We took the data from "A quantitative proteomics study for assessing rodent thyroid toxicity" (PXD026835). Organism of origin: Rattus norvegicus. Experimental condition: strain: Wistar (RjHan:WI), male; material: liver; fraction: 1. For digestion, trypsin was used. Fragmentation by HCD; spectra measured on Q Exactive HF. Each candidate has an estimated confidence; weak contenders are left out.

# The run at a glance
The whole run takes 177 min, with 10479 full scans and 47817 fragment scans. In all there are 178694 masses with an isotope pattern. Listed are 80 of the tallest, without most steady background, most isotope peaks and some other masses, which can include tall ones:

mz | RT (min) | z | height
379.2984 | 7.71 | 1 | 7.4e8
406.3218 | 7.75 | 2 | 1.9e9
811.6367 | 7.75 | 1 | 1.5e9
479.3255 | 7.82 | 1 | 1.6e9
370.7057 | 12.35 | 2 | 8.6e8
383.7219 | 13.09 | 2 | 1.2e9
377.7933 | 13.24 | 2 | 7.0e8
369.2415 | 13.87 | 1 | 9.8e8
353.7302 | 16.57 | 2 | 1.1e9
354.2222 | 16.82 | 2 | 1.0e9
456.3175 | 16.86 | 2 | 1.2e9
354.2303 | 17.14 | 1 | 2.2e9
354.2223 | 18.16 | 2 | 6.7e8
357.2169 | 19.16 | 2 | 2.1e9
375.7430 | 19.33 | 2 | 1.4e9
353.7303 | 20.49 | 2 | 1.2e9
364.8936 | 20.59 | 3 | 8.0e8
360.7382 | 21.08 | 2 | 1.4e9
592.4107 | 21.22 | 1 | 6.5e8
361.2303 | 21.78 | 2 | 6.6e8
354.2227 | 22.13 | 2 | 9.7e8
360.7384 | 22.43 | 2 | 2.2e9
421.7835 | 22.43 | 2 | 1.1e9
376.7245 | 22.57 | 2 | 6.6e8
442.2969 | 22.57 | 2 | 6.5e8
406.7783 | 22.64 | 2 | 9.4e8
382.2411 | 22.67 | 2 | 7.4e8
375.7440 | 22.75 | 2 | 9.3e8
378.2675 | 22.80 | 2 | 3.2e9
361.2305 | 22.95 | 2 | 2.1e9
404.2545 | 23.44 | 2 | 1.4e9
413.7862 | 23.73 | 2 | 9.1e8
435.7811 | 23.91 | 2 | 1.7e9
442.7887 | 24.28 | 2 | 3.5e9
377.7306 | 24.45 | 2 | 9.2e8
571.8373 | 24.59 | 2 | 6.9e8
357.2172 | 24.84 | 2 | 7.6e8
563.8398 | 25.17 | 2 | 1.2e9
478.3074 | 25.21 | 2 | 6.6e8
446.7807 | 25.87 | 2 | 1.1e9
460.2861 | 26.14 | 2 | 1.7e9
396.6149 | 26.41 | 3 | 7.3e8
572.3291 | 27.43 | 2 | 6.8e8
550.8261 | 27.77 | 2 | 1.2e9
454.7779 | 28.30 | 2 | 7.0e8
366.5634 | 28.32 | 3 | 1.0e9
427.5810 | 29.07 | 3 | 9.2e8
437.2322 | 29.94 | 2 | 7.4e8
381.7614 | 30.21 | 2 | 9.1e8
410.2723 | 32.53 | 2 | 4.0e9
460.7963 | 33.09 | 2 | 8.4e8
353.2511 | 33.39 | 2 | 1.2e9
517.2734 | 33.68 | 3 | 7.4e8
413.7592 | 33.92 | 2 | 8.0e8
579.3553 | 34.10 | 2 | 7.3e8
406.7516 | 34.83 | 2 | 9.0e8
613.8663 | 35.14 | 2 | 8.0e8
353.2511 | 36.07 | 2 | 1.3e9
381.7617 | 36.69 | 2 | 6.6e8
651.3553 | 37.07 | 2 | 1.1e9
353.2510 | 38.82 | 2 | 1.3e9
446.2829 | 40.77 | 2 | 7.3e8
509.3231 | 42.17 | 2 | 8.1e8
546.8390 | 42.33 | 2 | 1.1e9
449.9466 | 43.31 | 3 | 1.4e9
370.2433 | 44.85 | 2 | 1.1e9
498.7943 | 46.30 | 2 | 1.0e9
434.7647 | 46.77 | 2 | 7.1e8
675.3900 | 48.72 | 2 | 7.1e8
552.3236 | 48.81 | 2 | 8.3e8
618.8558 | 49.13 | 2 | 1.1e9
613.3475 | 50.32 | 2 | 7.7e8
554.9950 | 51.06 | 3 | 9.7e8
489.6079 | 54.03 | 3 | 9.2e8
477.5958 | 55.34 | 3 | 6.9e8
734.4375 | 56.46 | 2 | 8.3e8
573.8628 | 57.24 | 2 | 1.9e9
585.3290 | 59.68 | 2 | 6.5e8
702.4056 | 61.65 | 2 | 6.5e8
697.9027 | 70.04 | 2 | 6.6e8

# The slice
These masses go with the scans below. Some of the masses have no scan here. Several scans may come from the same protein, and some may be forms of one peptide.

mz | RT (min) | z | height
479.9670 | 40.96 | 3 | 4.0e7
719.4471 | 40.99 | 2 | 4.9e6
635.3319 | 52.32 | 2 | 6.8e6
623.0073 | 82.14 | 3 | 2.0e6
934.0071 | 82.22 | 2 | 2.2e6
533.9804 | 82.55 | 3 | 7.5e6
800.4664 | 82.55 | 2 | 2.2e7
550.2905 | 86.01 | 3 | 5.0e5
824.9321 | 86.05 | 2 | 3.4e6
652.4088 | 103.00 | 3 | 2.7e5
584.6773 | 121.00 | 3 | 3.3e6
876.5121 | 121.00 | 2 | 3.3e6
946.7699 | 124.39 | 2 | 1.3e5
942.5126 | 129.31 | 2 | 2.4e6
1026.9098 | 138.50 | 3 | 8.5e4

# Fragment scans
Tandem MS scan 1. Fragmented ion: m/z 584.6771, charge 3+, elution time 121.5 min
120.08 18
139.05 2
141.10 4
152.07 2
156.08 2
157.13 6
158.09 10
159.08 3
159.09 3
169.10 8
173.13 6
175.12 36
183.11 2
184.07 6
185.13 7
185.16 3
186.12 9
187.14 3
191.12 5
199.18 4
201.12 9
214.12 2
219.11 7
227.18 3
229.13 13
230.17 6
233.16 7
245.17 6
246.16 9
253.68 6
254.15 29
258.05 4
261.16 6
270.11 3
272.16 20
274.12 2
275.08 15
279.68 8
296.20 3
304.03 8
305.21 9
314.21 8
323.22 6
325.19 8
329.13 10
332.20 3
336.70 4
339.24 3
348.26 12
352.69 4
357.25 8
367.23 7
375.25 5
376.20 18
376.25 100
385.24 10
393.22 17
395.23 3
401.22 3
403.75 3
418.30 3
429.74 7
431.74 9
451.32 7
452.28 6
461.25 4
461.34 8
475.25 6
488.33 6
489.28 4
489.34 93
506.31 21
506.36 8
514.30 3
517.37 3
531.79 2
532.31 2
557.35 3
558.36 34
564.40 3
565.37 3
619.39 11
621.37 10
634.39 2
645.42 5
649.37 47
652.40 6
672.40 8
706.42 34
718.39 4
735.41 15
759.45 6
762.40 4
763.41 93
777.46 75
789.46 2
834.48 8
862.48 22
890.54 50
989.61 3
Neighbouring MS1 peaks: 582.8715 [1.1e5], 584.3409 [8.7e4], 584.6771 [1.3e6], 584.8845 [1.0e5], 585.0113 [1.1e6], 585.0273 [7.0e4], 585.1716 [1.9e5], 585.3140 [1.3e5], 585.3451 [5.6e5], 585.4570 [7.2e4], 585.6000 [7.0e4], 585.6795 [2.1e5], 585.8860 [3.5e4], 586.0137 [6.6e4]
Sequence: [TMTpro]-ALC[Carbamidomethyl]NVIASLIFAR 99%
What each peak is:
- immonium F, 120.08
- internal IA-28, 157.13
- y1-17, 158.09
- internal AS, 159.08
- internal SL-28, 173.13
- y1, 175.12
- internal SL-18, 183.11
- internal IA, 185.13
- internal NV-28, 186.12
- internal FA-28, 191.12
- internal LI-28, 199.18
- internal SL, 201.12
- internal NV, 214.12
- internal FA, 219.11
- internal LI, 227.18
- y2-17, 229.13
- internal IF-28, 233.16
- y2, 246.16
- internal IAS-18, 254.15
- internal IF, 261.16
- internal IAS, 272.16
- internal LC[Carbamidomethyl], 274.12
- internal C[Carbamidomethyl]N, 275.08
- internal SLI-18, 296.20
- intact tag, 305.21
- internal SLI, 314.21
- internal IFA, 332.20
- a1, 348.26
- y3-17, 376.20
- b1, 376.25
- internal IASL, 385.24
- y3, 393.22
- a2, 461.34
- y4-17, 489.28
- b2, 489.34
- y4, 506.31
- y5, 619.39
- a3, 621.37
- b3, 649.37
- y6, 706.42
- a4, 735.41
- y7-18, 759.45
- b4, 763.41
- y7, 777.46
- a5, 834.48
- b5, 862.48
- y8, 890.54
- y9, 989.61

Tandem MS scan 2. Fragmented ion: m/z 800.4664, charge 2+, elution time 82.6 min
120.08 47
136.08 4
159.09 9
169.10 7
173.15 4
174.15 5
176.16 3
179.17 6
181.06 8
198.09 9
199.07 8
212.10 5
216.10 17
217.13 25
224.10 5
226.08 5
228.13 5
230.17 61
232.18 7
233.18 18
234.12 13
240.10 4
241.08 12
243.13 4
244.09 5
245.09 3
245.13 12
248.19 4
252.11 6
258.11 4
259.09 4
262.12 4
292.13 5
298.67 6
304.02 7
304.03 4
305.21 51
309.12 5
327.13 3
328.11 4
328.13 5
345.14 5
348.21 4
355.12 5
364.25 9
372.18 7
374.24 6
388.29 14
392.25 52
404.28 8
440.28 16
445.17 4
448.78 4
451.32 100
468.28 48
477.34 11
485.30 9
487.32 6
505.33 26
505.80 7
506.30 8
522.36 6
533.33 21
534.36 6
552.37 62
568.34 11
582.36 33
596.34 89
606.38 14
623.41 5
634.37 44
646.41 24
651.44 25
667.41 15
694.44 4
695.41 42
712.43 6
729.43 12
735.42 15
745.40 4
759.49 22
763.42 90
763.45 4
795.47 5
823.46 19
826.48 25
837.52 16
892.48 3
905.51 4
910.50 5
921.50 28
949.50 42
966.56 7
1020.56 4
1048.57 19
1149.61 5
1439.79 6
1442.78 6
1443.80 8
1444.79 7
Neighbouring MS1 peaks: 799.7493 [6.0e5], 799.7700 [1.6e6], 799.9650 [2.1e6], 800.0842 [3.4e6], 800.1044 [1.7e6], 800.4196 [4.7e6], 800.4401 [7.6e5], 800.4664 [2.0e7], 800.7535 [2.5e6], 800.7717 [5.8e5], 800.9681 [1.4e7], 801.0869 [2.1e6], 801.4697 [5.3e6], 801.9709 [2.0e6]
Sequence: [TMTpro]-SLEEWVTK[TMTpro] 99%
What each peak is:
- immonium W, 159.09
- internal EE-18, 241.08
- internal LE, 243.13
- internal EE, 259.09
- intact tag, 305.21
- a1, 364.25
- internal LEE, 372.18
- b1, 392.25
- internal EEW, 445.17
- y1, 451.32
- a2, 477.34
- b2-18, 487.32
- b2, 505.33
- y2-18, 534.36
- y2, 552.37
- y7-17^2+, 596.34
- a3, 606.38
- b3, 634.37
- y3, 651.44
- a4, 735.42
- b4-18, 745.40
- b4, 763.42
- y4, 837.52
- a5, 921.50
- b5, 949.50
- y5, 966.56
- b6, 1048.57
- b7, 1149.61

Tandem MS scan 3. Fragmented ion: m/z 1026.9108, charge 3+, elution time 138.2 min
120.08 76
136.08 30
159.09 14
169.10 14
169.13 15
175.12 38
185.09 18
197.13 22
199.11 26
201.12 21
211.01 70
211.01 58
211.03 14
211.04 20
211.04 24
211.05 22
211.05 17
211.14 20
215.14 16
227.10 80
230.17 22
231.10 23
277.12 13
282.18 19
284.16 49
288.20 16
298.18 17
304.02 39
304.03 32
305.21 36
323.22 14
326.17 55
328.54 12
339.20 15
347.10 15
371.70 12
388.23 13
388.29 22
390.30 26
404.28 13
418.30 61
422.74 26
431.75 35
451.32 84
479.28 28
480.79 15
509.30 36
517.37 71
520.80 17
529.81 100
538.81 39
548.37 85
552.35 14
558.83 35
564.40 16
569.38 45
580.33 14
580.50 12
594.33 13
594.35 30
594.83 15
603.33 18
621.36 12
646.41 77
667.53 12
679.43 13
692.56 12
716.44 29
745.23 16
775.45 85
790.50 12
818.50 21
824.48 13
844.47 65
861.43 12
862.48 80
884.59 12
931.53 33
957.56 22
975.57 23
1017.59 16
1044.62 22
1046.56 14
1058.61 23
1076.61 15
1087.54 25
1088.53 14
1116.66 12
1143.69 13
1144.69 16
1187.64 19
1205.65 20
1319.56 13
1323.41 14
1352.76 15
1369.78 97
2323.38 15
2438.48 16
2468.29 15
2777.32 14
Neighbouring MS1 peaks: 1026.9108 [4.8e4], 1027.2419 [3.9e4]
Sequence: [TMTpro]-LVEESLTEVSGFIPEVLNTFPALLR isolated at M+1 99%
What each peak is:
- immonium F, 120.08
- y1, 175.12
- internal PAL, 282.18
- y2, 288.20
- intact tag, 305.21
- internal PEV, 326.17
- a1, 390.30
- b1, 418.30
- b2, 517.37
- y5-17, 552.35
- y5, 569.38
- b3, 646.41
- y6, 716.44
- b4, 775.45
- b5-18, 844.47
- b5, 862.48
- y8, 931.53
- b6-18, 957.56
- b6, 975.57
- y9, 1044.62
- b7-18, 1058.61
- b7, 1076.61
- y10, 1143.69
- y10 isotope, 1144.69
- b8-18, 1187.64
- b8, 1205.65
- y12-17, 1352.76
- y12, 1369.78

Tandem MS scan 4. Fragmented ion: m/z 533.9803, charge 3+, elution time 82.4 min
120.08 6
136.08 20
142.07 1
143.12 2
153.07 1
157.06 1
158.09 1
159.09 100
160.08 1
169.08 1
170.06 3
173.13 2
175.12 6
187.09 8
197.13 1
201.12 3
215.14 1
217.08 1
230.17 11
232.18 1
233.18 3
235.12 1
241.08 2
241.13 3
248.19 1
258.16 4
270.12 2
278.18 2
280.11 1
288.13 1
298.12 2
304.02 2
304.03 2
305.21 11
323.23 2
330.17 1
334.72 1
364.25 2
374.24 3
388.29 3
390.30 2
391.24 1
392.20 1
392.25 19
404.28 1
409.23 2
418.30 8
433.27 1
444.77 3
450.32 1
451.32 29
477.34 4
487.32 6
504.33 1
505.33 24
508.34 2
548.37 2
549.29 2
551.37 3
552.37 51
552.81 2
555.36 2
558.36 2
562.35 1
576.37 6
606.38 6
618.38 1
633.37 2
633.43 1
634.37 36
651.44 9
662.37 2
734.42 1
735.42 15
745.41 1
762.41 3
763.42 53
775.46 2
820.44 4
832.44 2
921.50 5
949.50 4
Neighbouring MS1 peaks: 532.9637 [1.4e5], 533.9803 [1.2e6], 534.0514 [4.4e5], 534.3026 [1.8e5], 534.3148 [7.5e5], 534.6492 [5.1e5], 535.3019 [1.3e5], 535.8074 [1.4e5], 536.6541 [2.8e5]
The same neutral mass as scan 2, at another charge and at about the same time. The peaks in common include that scan's b1, b2, b3, b4, b5, y1, y2 and y3.
Sequence: [TMTpro]-SLEEWVTK[TMTpro] 99%
What each peak is:
- immonium W, 159.09
- internal VT-28, 173.13
- internal VT, 201.12
- intact tag, 305.21
- a1, 364.25
- b1, 392.25
- y1, 451.32
- a2, 477.34
- b2-18, 487.32
- b2, 505.33
- y2, 552.37
- a3, 606.38
- y3-18, 633.43
- b3, 634.37
- y3, 651.44
- a4, 735.42
- b4-18, 745.41
- b4, 763.42
- a5, 921.50
- b5, 949.50

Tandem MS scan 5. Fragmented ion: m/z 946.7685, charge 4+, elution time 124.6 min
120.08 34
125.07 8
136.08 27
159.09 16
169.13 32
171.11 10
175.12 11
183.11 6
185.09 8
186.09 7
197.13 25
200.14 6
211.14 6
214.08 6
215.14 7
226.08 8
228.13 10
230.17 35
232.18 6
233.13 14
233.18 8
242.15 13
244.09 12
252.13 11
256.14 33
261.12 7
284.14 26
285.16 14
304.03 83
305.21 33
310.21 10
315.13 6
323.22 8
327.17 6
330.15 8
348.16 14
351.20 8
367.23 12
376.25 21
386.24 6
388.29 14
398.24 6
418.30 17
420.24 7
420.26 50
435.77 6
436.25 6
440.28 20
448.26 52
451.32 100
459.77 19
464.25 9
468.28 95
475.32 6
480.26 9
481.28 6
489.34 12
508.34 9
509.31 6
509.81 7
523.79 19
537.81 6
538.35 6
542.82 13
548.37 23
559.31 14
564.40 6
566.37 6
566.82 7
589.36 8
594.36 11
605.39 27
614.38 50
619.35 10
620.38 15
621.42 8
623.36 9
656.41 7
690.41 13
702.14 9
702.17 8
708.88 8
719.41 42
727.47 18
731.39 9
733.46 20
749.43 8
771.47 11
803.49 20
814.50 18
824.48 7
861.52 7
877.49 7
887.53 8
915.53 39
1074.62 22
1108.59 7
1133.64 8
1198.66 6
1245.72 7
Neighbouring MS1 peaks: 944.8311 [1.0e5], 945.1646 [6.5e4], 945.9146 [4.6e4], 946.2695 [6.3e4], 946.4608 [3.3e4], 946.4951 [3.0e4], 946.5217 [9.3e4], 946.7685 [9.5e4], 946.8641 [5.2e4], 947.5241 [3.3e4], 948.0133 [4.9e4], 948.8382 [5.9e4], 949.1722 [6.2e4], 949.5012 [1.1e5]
Sequence: [TMTpro]-YPPGPVPWPVLGNLLQVDLSNM[Oxidation]PYSLYK[TMTpro] isolated at M+2 50% / [TMTpro]-YPPGPVPWPVLGN[Deamidated]LLQVDLSNM[Oxidation]PYSLYK[TMTpro] isolated at M+1 20% / [TMTpro]-YPPGPVPWPVLGNLLQVDLSN[Deamidated]M[Oxidation]PYSLYK[TMTpro] isolated at M+1 15%
The 1 Da shift has two readings: isotope or deamidation.
What each peak is for the leading candidate:
- immonium Y, 136.08
- immonium W, 159.09
- internal PPG, 252.13
- internal LGN, 285.16
- intact tag, 305.21
- internal PVL, 310.21
- internal PYS-18, 330.15
- internal PYS, 348.16
- internal PGPV, 351.20
- internal PVLG, 367.23
- internal LGNL, 398.24
- a1, 440.28
- internal PPGPV, 448.26
- y1, 451.32
- b1, 468.28
- internal PVPW, 480.26
- internal PVLGN, 481.28
- y6^2+, 537.81
- internal PVLGNL, 594.36
- y2, 614.38
- b4, 719.41
- y3, 727.47
- y4, 814.50
- a6, 887.53
- b6, 915.53
- y6, 1074.62
- b8, 1198.66

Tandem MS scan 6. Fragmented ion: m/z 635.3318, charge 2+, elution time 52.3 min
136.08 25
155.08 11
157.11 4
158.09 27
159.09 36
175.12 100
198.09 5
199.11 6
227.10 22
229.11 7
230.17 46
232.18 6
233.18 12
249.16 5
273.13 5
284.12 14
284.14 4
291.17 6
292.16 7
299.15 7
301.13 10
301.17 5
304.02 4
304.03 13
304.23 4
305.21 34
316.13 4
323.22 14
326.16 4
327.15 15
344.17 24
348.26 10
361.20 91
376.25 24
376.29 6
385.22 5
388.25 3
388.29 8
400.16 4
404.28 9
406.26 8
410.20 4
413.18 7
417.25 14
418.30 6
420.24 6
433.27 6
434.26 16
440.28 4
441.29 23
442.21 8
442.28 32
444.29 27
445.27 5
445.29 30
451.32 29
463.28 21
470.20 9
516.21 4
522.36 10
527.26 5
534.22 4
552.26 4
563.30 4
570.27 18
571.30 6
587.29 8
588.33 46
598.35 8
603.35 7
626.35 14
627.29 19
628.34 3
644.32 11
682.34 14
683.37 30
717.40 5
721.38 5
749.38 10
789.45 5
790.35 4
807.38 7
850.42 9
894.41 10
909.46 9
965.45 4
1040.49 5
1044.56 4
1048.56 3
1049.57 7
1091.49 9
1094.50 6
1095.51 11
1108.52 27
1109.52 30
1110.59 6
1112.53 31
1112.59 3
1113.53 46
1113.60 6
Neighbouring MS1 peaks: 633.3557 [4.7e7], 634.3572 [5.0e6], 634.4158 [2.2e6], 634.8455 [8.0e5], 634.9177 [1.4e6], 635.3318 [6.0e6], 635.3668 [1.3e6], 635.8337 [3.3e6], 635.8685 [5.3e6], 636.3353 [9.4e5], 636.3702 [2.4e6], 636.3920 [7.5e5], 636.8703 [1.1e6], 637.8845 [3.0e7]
Sequence: [TMTpro]-ASYGPEWR 99%
What each peak is:
- immonium Y, 136.08
- y1-18, 157.11
- y1-17, 158.09
- immonium W, 159.09
- y1, 175.12
- internal GPE, 284.12
- intact tag, 305.21
- y2-17, 344.17
- a1, 348.26
- y2, 361.20
- b1, 376.25
- internal PEW, 413.18
- b2-18, 445.27
- b2, 463.28
- internal GPEW, 470.20
- y4-17, 570.27
- y4, 587.29
- a3, 598.35
- b3, 626.35
- y5-17, 627.29
- y5, 644.32
- b4, 683.37
- y6-17, 790.35
- y6, 807.38
- y7, 894.41
- b6, 909.46

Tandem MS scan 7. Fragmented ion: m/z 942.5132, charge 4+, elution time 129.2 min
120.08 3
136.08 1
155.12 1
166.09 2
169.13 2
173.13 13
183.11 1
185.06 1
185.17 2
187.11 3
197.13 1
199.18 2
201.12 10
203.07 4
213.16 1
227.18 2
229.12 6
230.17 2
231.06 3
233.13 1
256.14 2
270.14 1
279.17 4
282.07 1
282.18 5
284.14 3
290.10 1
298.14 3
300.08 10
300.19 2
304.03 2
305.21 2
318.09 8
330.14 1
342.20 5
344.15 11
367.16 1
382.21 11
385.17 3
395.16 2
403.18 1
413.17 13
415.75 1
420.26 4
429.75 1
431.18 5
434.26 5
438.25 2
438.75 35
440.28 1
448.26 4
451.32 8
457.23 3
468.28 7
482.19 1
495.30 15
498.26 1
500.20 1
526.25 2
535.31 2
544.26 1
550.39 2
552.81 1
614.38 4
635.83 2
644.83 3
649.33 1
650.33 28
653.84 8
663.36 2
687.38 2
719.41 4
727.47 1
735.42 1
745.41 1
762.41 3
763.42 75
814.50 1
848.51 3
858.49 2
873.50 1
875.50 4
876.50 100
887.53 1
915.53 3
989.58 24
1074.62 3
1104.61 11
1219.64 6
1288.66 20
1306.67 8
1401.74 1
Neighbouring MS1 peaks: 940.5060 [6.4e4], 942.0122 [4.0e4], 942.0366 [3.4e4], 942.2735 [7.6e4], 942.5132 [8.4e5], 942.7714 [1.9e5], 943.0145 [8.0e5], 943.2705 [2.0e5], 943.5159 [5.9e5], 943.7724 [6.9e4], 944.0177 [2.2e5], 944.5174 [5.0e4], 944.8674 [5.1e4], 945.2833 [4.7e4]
Sequence: [TMTpro]-YPPGPVPWPVLGNLLQVDLSN[Deamidated]MPYSLYK[TMTpro] 40% / [TMTpro]-YPPGPVPWPVLGN[Deamidated]LLQVDLSNMPYSLYK[TMTpro] 30% / [TMTpro]-YPPGPVPWPVLGNLLQ[Deamidated]VDLSNMPYSLYK[TMTpro] 5%
What each peak is for the leading candidate:
- immonium Y, 136.08
- intact tag, 305.21
- a1, 440.28
- y1, 451.32
- b1, 468.28
- y2, 614.38
- b4, 719.41
- y3, 727.47
- y4, 814.50
- a6, 887.53
- b6, 915.53
- y6, 1074.62

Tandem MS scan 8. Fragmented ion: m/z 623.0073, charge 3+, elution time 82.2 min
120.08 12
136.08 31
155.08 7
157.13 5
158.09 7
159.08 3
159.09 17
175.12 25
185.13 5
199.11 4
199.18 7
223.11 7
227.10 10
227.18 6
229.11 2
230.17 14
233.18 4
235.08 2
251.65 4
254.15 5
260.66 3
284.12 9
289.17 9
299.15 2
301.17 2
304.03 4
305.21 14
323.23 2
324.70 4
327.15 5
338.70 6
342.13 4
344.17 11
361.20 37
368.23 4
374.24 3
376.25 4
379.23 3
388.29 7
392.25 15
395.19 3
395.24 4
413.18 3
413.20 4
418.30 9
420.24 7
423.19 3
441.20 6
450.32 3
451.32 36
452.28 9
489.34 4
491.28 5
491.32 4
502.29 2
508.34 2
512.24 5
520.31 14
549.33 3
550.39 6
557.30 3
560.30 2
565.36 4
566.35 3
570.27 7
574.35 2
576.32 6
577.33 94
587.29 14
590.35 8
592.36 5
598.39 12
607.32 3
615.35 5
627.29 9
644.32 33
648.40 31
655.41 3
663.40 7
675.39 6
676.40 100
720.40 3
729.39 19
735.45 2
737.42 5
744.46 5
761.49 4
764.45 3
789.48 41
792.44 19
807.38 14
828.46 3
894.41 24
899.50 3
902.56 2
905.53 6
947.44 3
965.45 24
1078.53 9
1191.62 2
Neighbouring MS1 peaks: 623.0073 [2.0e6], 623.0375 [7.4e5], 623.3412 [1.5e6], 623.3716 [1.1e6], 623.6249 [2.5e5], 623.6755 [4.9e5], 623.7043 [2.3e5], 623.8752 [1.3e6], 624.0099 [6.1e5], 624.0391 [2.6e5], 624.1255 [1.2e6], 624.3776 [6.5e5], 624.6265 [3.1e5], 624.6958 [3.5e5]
Against scan 6, this peptide measures about 597.35 Da heavier. The peaks in common include that scan's y1, y2, y4, y5, y6 and y7.
Sequence: [TMTpro]-SQGVILASYGPEWR 99%
What each peak is:
- immonium Y, 136.08
- internal GP, 155.08
- internal LA-28, 157.13
- y1-17, 158.09
- internal AS, 159.08
- immonium W, 159.09
- y1, 175.12
- internal LA, 185.13
- internal PE-28, 199.11
- internal IL-28, 199.18
- internal PE, 227.10
- internal IL, 227.18
- internal GPE, 284.12
- intact tag, 305.21
- y2-17, 344.17
- y2, 361.20
- b1, 392.25
- internal PEW, 413.18
- b2-18, 502.29
- b2, 520.31
- a3, 549.33
- b3-17, 560.30
- y4-17, 570.27
- b3, 577.33
- y4, 587.29
- y5-17, 627.29
- y5, 644.32
- a4, 648.40
- b4, 676.40
- a5, 761.49
- b5, 789.48
- y6, 807.38
- y7, 894.41
- b6, 902.56
- y8-18, 947.44
- y8, 965.45
- y9, 1078.53
- y10, 1191.62

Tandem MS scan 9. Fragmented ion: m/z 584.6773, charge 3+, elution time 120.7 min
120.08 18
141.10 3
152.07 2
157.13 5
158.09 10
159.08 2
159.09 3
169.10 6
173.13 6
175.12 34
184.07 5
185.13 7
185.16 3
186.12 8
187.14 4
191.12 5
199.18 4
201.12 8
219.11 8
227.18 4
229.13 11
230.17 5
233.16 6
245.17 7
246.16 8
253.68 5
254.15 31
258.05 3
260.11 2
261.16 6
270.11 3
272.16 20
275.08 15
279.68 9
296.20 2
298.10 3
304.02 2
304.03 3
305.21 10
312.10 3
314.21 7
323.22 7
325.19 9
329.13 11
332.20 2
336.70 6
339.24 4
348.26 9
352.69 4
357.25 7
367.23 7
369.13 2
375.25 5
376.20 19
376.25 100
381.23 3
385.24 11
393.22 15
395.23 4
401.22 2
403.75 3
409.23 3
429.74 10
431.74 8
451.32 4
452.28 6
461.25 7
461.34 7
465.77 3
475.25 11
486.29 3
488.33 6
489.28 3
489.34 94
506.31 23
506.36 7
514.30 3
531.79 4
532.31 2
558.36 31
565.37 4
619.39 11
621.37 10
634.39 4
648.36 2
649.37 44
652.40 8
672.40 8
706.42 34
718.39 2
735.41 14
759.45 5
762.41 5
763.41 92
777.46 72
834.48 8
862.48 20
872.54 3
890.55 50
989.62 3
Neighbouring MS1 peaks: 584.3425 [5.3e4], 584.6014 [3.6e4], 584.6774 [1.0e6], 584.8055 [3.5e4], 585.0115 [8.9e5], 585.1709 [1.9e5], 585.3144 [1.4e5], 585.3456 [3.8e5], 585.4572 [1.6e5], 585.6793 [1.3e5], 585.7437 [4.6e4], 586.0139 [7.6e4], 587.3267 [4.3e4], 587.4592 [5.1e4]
The same precursor as scan 1. Shared peaks include that scan's y2, y3, y4, y5, y6, y7, y8 and y9.
Sequence: [TMTpro]-ALC[Carbamidomethyl]NVIASLIFAR 99%
What each peak is:
- immonium F, 120.08
- internal IA-28, 157.13
- y1-17, 158.09
- internal AS, 159.08
- internal SL-28, 173.13
- y1, 175.12
- internal IA, 185.13
- internal FA-28, 191.12
- internal LI-28, 199.18
- internal SL, 201.12
- internal FA, 219.11
- internal LI, 227.18
- y2-17, 229.13
- internal IF-28, 233.16
- y2, 246.16
- internal IAS-18, 254.15
- internal IF, 261.16
- internal IAS, 272.16
- internal C[Carbamidomethyl]N, 275.08
- internal SLI-18, 296.20
- intact tag, 305.21
- internal SLI, 314.21
- internal IFA, 332.20
- a1, 348.26
- y3-17, 376.20
- b1, 376.25
- internal IASL, 385.24
- y3, 393.22
- a2, 461.34
- y4-17, 489.28
- b2, 489.34
- y4, 506.31
- y5, 619.39
- a3, 621.37
- b3, 649.37
- y6, 706.42
- a4, 735.41
- y7-18, 759.45
- b4, 763.41
- y7, 777.46
- a5, 834.48
- b5, 862.48
- y8-18, 872.54
- y8, 890.55
- y9, 989.62

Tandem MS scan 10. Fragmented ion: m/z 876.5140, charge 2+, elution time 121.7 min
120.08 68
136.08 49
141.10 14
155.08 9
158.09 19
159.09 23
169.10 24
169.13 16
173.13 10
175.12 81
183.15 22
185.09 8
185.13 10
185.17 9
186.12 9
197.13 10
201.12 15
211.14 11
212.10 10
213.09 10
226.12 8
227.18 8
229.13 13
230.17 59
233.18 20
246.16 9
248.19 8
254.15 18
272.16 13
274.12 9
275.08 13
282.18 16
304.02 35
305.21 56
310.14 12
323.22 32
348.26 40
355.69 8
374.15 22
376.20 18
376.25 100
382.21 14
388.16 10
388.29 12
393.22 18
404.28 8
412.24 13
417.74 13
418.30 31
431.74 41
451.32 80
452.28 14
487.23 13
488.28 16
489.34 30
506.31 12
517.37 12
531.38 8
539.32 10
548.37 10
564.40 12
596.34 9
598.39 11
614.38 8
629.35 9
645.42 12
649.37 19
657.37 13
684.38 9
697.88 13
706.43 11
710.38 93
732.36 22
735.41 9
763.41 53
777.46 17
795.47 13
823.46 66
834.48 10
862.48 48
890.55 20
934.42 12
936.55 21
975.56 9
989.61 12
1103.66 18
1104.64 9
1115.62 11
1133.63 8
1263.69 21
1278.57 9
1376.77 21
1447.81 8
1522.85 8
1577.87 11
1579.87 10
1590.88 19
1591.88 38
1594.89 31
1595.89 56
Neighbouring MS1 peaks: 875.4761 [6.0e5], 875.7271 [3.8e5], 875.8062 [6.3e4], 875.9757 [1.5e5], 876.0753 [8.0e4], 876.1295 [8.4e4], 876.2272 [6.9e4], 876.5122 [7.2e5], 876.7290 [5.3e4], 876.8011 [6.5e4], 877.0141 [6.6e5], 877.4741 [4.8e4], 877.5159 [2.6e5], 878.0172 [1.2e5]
Same neutral mass as scan 9, at another charge. Recurring here: scan 9's y1, y2, y3, y4, y6, y7, y8 and y9.
Sequence: [TMTpro]-ALC[Carbamidomethyl]NVIASLIFAR 99%
What each peak is:
- immonium F, 120.08
- y1-17, 158.09
- y1, 175.12
- y2-17, 229.13
- y2, 246.16
- internal IAS-18, 254.15
- internal IAS, 272.16
- intact tag, 305.21
- a1, 348.26
- internal C[Carbamidomethyl]NV, 374.15
- y3-17, 376.20
- b1, 376.25
- internal LC[Carbamidomethyl]N, 388.16
- y3, 393.22
- internal LC[Carbamidomethyl]NV, 487.23
- b2, 489.34
- y4, 506.31
- b3, 649.37
- y6, 706.43
- a4, 735.41
- b4, 763.41
- y7, 777.46
- a5, 834.48
- b5, 862.48
- y8, 890.55
- b6, 975.56
- y9, 989.61
- y10, 1103.66
- b8-18, 1115.62
- b8, 1133.63
- y11, 1263.69
- y12, 1376.77

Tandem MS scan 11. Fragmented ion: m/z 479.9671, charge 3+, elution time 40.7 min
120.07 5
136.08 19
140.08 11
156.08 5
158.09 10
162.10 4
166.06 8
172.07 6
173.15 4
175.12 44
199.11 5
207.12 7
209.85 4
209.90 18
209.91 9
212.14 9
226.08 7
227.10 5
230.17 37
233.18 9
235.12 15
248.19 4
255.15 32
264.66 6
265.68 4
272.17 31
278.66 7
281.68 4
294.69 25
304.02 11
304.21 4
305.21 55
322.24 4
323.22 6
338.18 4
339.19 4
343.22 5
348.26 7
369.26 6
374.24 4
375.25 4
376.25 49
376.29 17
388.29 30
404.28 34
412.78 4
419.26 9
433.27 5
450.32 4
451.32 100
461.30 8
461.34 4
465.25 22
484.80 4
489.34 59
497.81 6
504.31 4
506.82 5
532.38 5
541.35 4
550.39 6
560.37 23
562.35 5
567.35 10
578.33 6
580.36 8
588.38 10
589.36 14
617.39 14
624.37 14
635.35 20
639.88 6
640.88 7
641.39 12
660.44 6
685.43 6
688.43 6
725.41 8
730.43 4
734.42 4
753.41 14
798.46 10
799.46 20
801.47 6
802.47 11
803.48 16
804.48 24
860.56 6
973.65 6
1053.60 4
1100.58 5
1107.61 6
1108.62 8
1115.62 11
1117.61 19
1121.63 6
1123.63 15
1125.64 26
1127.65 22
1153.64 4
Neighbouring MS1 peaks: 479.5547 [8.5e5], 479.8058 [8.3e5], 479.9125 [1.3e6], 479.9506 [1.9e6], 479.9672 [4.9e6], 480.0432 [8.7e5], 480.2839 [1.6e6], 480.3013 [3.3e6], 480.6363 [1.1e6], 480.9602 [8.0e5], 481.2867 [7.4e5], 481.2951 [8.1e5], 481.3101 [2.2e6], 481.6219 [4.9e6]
Sequence: [TMTpro]-C[Carbamidomethyl]LGVK[TMTpro]PR 90%
What each peak is:
- y1-17, 158.09
- y1, 175.12
- y2-17, 255.15
- y2, 272.17
- intact tag, 305.21
- b1, 465.25
- b2, 578.33
- b3, 635.35
- b4, 734.42
- y5, 860.56
- y6, 973.65

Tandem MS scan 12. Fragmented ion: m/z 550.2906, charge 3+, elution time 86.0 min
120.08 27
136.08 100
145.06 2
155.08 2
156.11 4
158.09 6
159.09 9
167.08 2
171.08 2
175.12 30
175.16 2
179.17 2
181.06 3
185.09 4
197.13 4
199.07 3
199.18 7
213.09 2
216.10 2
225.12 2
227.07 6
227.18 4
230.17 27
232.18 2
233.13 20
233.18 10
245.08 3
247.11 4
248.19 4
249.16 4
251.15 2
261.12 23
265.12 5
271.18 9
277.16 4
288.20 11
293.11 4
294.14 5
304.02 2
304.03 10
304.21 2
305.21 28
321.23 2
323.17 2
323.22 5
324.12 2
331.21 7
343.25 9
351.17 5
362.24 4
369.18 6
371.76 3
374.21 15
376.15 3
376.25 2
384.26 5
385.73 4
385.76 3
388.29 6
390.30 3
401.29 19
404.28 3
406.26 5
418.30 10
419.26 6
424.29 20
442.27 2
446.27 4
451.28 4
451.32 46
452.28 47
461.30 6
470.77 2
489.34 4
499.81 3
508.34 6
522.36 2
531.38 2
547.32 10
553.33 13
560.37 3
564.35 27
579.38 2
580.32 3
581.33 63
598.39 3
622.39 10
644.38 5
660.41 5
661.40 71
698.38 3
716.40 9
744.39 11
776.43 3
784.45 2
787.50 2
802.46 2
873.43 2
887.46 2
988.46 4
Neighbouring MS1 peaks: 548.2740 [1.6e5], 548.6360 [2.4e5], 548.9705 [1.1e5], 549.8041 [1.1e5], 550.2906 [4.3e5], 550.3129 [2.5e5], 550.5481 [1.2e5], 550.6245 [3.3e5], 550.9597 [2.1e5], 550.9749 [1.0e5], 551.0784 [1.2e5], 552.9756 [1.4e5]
Sequence: [TMTpro]-FEYEDPYLIR 99%
What each peak is:
- immonium F, 120.08
- immonium Y, 136.08
- y1-17, 158.09
- y1, 175.12
- internal DP-28, 185.09
- internal LI-28, 199.18
- internal DP, 213.09
- internal ED-18, 227.07
- internal LI, 227.18
- internal PY-28, 233.13
- internal ED, 245.08
- internal YL-28, 249.16
- internal PY, 261.12
- internal EY-28, 265.12
- y2-17, 271.18
- internal YL, 277.16
- y2, 288.20
- internal EY, 293.11
- intact tag, 305.21
- y5^2+, 331.21
- internal PYL, 374.21
- internal DPY, 376.15
- y3-17, 384.26
- y3, 401.29
- a1, 424.29
- b1, 452.28
- y4-17, 547.32
- a2, 553.33
- y4, 564.35
- b2, 581.33
- y5-17, 644.38
- y5, 661.40
- a3, 716.40
- b3, 744.39
- y6, 776.43
- b4, 873.43
- y7-18, 887.46
- b5, 988.46

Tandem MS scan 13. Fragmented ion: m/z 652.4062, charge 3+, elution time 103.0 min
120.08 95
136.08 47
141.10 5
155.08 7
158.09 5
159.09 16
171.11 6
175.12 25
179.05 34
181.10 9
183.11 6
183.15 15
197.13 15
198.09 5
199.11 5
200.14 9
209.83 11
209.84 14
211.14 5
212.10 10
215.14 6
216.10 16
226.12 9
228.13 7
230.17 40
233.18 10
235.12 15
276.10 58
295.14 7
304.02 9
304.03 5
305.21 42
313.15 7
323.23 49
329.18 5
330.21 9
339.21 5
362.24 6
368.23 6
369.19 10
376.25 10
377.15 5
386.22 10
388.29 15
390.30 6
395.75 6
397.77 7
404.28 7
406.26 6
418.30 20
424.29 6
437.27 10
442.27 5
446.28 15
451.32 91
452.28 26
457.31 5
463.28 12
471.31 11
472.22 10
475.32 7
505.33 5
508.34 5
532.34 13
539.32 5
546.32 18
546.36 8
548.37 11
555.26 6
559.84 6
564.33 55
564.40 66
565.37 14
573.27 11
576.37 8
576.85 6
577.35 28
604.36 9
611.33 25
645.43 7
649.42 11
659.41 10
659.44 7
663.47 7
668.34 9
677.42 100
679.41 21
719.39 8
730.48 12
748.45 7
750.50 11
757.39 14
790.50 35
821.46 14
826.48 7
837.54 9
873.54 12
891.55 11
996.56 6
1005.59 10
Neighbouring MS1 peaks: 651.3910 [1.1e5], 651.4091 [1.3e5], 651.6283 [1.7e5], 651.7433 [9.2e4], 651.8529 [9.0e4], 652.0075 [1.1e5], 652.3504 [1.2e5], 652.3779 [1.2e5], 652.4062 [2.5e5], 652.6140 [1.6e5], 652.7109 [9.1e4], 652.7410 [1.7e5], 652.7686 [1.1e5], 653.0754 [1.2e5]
Sequence: [TMTpro]-GTTLITNLSSVLK[TMTpro] 99%
What each peak is:
- intact tag, 305.21
- internal ITN, 329.18
- b1, 362.24
- y1, 451.32
- b2, 463.28
- b3-18, 546.32
- b3, 564.33
- y2, 564.40
- a4, 649.42
- b4-18, 659.41
- y3, 663.47
- b4, 677.42
- y4, 750.50
- b5, 790.50
- y5, 837.54
- b6-18, 873.54
- b6, 891.55
- b7, 1005.59

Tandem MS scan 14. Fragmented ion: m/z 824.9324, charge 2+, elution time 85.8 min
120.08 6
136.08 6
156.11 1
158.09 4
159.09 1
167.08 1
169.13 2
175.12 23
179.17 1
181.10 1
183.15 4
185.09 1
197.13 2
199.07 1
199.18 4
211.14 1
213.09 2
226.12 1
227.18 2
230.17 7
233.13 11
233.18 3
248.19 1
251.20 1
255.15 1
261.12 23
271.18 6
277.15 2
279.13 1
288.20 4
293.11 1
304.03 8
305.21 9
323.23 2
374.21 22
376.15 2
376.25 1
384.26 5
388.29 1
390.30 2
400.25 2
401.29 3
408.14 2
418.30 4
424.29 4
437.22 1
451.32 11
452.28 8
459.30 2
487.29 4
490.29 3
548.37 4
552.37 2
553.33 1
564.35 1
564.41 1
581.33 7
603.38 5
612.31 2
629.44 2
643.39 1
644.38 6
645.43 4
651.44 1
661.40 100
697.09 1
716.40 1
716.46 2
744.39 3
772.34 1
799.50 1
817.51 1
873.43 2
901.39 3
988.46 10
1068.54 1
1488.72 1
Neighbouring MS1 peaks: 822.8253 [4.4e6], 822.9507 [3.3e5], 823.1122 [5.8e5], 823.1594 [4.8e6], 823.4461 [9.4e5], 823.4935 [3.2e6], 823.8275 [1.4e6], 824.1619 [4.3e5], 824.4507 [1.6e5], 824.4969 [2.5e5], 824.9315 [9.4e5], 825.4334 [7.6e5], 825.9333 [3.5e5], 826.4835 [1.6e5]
The same neutral mass as scan 12, at another charge and at about the same time. The peaks in common include scan 12's b3, b4, b5, y1, y2, y3, y4 and y5.
Sequence: [TMTpro]-FEYEDPYLIR 99%
What each peak is:
- immonium F, 120.08
- immonium Y, 136.08
- y1-17, 158.09
- y1, 175.12
- internal DP-28, 185.09
- internal LI-28, 199.18
- internal DP, 213.09
- internal LI, 227.18
- internal PY-28, 233.13
- internal PY, 261.12
- y2-17, 271.18
- internal YL, 277.15
- y2, 288.20
- internal EY, 293.11
- intact tag, 305.21
- internal PYL, 374.21
- internal DPY, 376.15
- y3-17, 384.26
- y3, 401.29
- internal YED, 408.14
- a1, 424.29
- b1, 452.28
- internal PYLI, 487.29
- a2, 553.33
- y4, 564.35
- b2, 581.33
- y5-17, 644.38
- y5, 661.40
- a3, 716.40
- b3, 744.39
- b4, 873.43
- b5, 988.46
- y8, 1068.54

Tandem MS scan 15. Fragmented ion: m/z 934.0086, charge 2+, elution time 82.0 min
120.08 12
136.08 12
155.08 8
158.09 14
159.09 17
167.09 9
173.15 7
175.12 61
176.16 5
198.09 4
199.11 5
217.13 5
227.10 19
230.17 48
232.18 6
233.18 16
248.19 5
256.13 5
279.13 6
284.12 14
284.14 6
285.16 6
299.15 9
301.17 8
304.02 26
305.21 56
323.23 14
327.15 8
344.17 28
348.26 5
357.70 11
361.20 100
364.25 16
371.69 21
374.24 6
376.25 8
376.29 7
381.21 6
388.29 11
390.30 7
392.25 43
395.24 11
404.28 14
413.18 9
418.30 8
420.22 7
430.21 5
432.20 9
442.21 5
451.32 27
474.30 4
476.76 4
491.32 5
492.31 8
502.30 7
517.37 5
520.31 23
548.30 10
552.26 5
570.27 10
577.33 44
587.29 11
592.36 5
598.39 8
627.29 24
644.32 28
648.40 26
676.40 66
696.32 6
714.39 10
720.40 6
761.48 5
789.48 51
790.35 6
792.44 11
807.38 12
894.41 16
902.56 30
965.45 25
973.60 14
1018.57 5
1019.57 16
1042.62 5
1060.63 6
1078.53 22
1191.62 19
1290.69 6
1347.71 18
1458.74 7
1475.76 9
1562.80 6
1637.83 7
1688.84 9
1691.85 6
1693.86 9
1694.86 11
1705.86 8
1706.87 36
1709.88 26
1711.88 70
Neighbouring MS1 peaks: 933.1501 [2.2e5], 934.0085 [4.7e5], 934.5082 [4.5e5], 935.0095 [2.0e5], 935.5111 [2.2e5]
Same neutral mass as scan 8, at another charge and at about the same time. Shared peaks include that scan's y2, y4, y5, y6, y7, y8, y9 and y10.
Sequence: [TMTpro]-SQGVILASYGPEWR 99%
What each peak is:
- immonium Y, 136.08
- internal GP, 155.08
- y1-17, 158.09
- immonium W, 159.09
- y1, 175.12
- internal PE-28, 199.11
- internal PE, 227.10
- internal GPE, 284.12
- internal QGV, 285.16
- intact tag, 305.21
- y2-17, 344.17
- y2, 361.20
- a1, 364.25
- b1, 392.25
- internal PEW, 413.18
- a2, 492.31
- b2-18, 502.30
- b2, 520.31
- y4-17, 570.27
- b3, 577.33
- y4, 587.29
- y5-17, 627.29
- y5, 644.32
- a4, 648.40
- b4, 676.40
- a5, 761.48
- b5, 789.48
- y6-17, 790.35
- y6, 807.38
- y7, 894.41
- b6, 902.56
- y8, 965.45
- b7, 973.60
- b8-18, 1042.62
- b8, 1060.63
- y9, 1078.53
- y10, 1191.62
- y11, 1290.69
- y12, 1347.71
- y13-17, 1458.74
- y13, 1475.76

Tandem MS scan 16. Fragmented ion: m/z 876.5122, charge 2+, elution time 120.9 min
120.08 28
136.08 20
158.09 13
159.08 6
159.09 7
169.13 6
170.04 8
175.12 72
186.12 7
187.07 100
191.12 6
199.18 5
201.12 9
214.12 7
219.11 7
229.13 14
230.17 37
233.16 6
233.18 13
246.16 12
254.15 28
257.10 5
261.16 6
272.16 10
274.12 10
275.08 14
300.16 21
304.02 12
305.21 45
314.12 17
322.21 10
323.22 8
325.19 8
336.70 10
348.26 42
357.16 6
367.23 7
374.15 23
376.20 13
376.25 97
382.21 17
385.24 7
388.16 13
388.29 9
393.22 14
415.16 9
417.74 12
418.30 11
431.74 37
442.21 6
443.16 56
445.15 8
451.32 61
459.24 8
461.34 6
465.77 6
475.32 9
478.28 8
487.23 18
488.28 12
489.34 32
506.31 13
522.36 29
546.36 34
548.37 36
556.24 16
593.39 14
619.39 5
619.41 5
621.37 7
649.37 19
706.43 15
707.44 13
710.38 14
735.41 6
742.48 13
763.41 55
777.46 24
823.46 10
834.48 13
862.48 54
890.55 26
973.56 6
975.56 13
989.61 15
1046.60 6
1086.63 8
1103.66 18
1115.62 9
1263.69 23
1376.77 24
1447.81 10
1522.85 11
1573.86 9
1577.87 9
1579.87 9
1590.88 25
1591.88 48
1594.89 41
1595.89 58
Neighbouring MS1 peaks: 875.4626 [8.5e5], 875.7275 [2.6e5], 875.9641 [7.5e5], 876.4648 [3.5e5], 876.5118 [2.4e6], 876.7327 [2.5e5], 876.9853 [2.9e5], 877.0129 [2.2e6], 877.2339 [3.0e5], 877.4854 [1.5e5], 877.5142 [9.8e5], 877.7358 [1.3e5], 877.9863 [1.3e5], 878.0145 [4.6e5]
Same neutral mass as scan 9, in a different charge state and at about the same time. Shared peaks include scan 9's y2, y3, y4, y5, y6, y7, y8 and y9.
Sequence: [TMTpro]-ALC[Carbamidomethyl]NVIASLIFAR 99%
What each peak is:
- immonium F, 120.08
- y1-17, 158.09
- y1, 175.12
- y2-17, 229.13
- y2, 246.16
- internal IAS-18, 254.15
- internal IAS, 272.16
- intact tag, 305.21
- a1, 348.26
- internal C[Carbamidomethyl]NV, 374.15
- y3-17, 376.20
- b1, 376.25
- internal IASL, 385.24
- internal LC[Carbamidomethyl]N, 388.16
- y3, 393.22
- a2, 461.34
- internal LC[Carbamidomethyl]NV, 487.23
- b2, 489.34
- y4, 506.31
- y5, 619.39
- a3, 621.37
- b3, 649.37
- y6, 706.43
- a4, 735.41
- b4, 763.41
- y7, 777.46
- a5, 834.48
- b5, 862.48
- y8, 890.55
- b6, 975.56
- y9, 989.61
- b7, 1046.60
- y10-17, 1086.63
- y10, 1103.66
- b8-18, 1115.62
- y11, 1263.69
- y12, 1376.77

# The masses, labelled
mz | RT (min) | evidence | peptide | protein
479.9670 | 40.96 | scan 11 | [TMTpro]-C[Carbamidomethyl]LGVK[TMTpro]PR | Cyp2d1 (or a close relative)
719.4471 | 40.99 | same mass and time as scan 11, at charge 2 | [TMTpro]-C[Carbamidomethyl]LGVK[TMTpro]PR | Cyp2d1 (or a close relative)
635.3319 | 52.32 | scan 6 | [TMTpro]-ASYGPEWR | Cyp2d1 (or a close relative)
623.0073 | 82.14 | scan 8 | [TMTpro]-SQGVILASYGPEWR | Cyp2d1
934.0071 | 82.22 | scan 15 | [TMTpro]-SQGVILASYGPEWR | Cyp2d1
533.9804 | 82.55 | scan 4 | [TMTpro]-SLEEWVTK[TMTpro] | Cyp2d1 (or a close relative)
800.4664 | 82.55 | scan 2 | [TMTpro]-SLEEWVTK[TMTpro] | Cyp2d1 (or a close relative)
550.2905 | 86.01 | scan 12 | [TMTpro]-FEYEDPYLIR | Cyp2d1 (or a close relative)
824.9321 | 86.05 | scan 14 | [TMTpro]-FEYEDPYLIR | Cyp2d1 (or a close relative)
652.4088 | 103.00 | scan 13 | [TMTpro]-GTTLITNLSSVLK[TMTpro] | a variant or close relative of Cyp2d1
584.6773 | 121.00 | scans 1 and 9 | [TMTpro]-ALC[Carbamidomethyl]NVIASLIFAR | Cyp2d1 (or a close relative)
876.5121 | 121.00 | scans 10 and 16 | [TMTpro]-ALC[Carbamidomethyl]NVIASLIFAR | Cyp2d1 (or a close relative)
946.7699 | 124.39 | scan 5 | [TMTpro]-YPPGPVPWPVLGNLLQVDLSNM[Oxidation]PYSLYK[TMTpro] isolated at M+2 (uncertain) | Cyp2d1
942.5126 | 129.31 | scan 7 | [TMTpro]-YPPGPVPWPVLGNLLQVDLSN[Deamidated]MPYSLYK[TMTpro] (only a guess) | Cyp2d1, if the peptide is right
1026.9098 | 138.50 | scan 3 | [TMTpro]-LVEESLTEVSGFIPEVLNTFPALLR isolated at M+1 | Cyp2d1

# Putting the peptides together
- Scans 1, 2, 3, 4, 5, 6, 8, 9, 10, 11, 12, 13, 14, 15 and 16: 9 peptides of Cytochrome P450 2D1 (Cyp2d1, P10633) or of its close relatives. Scan 7 may belong here too.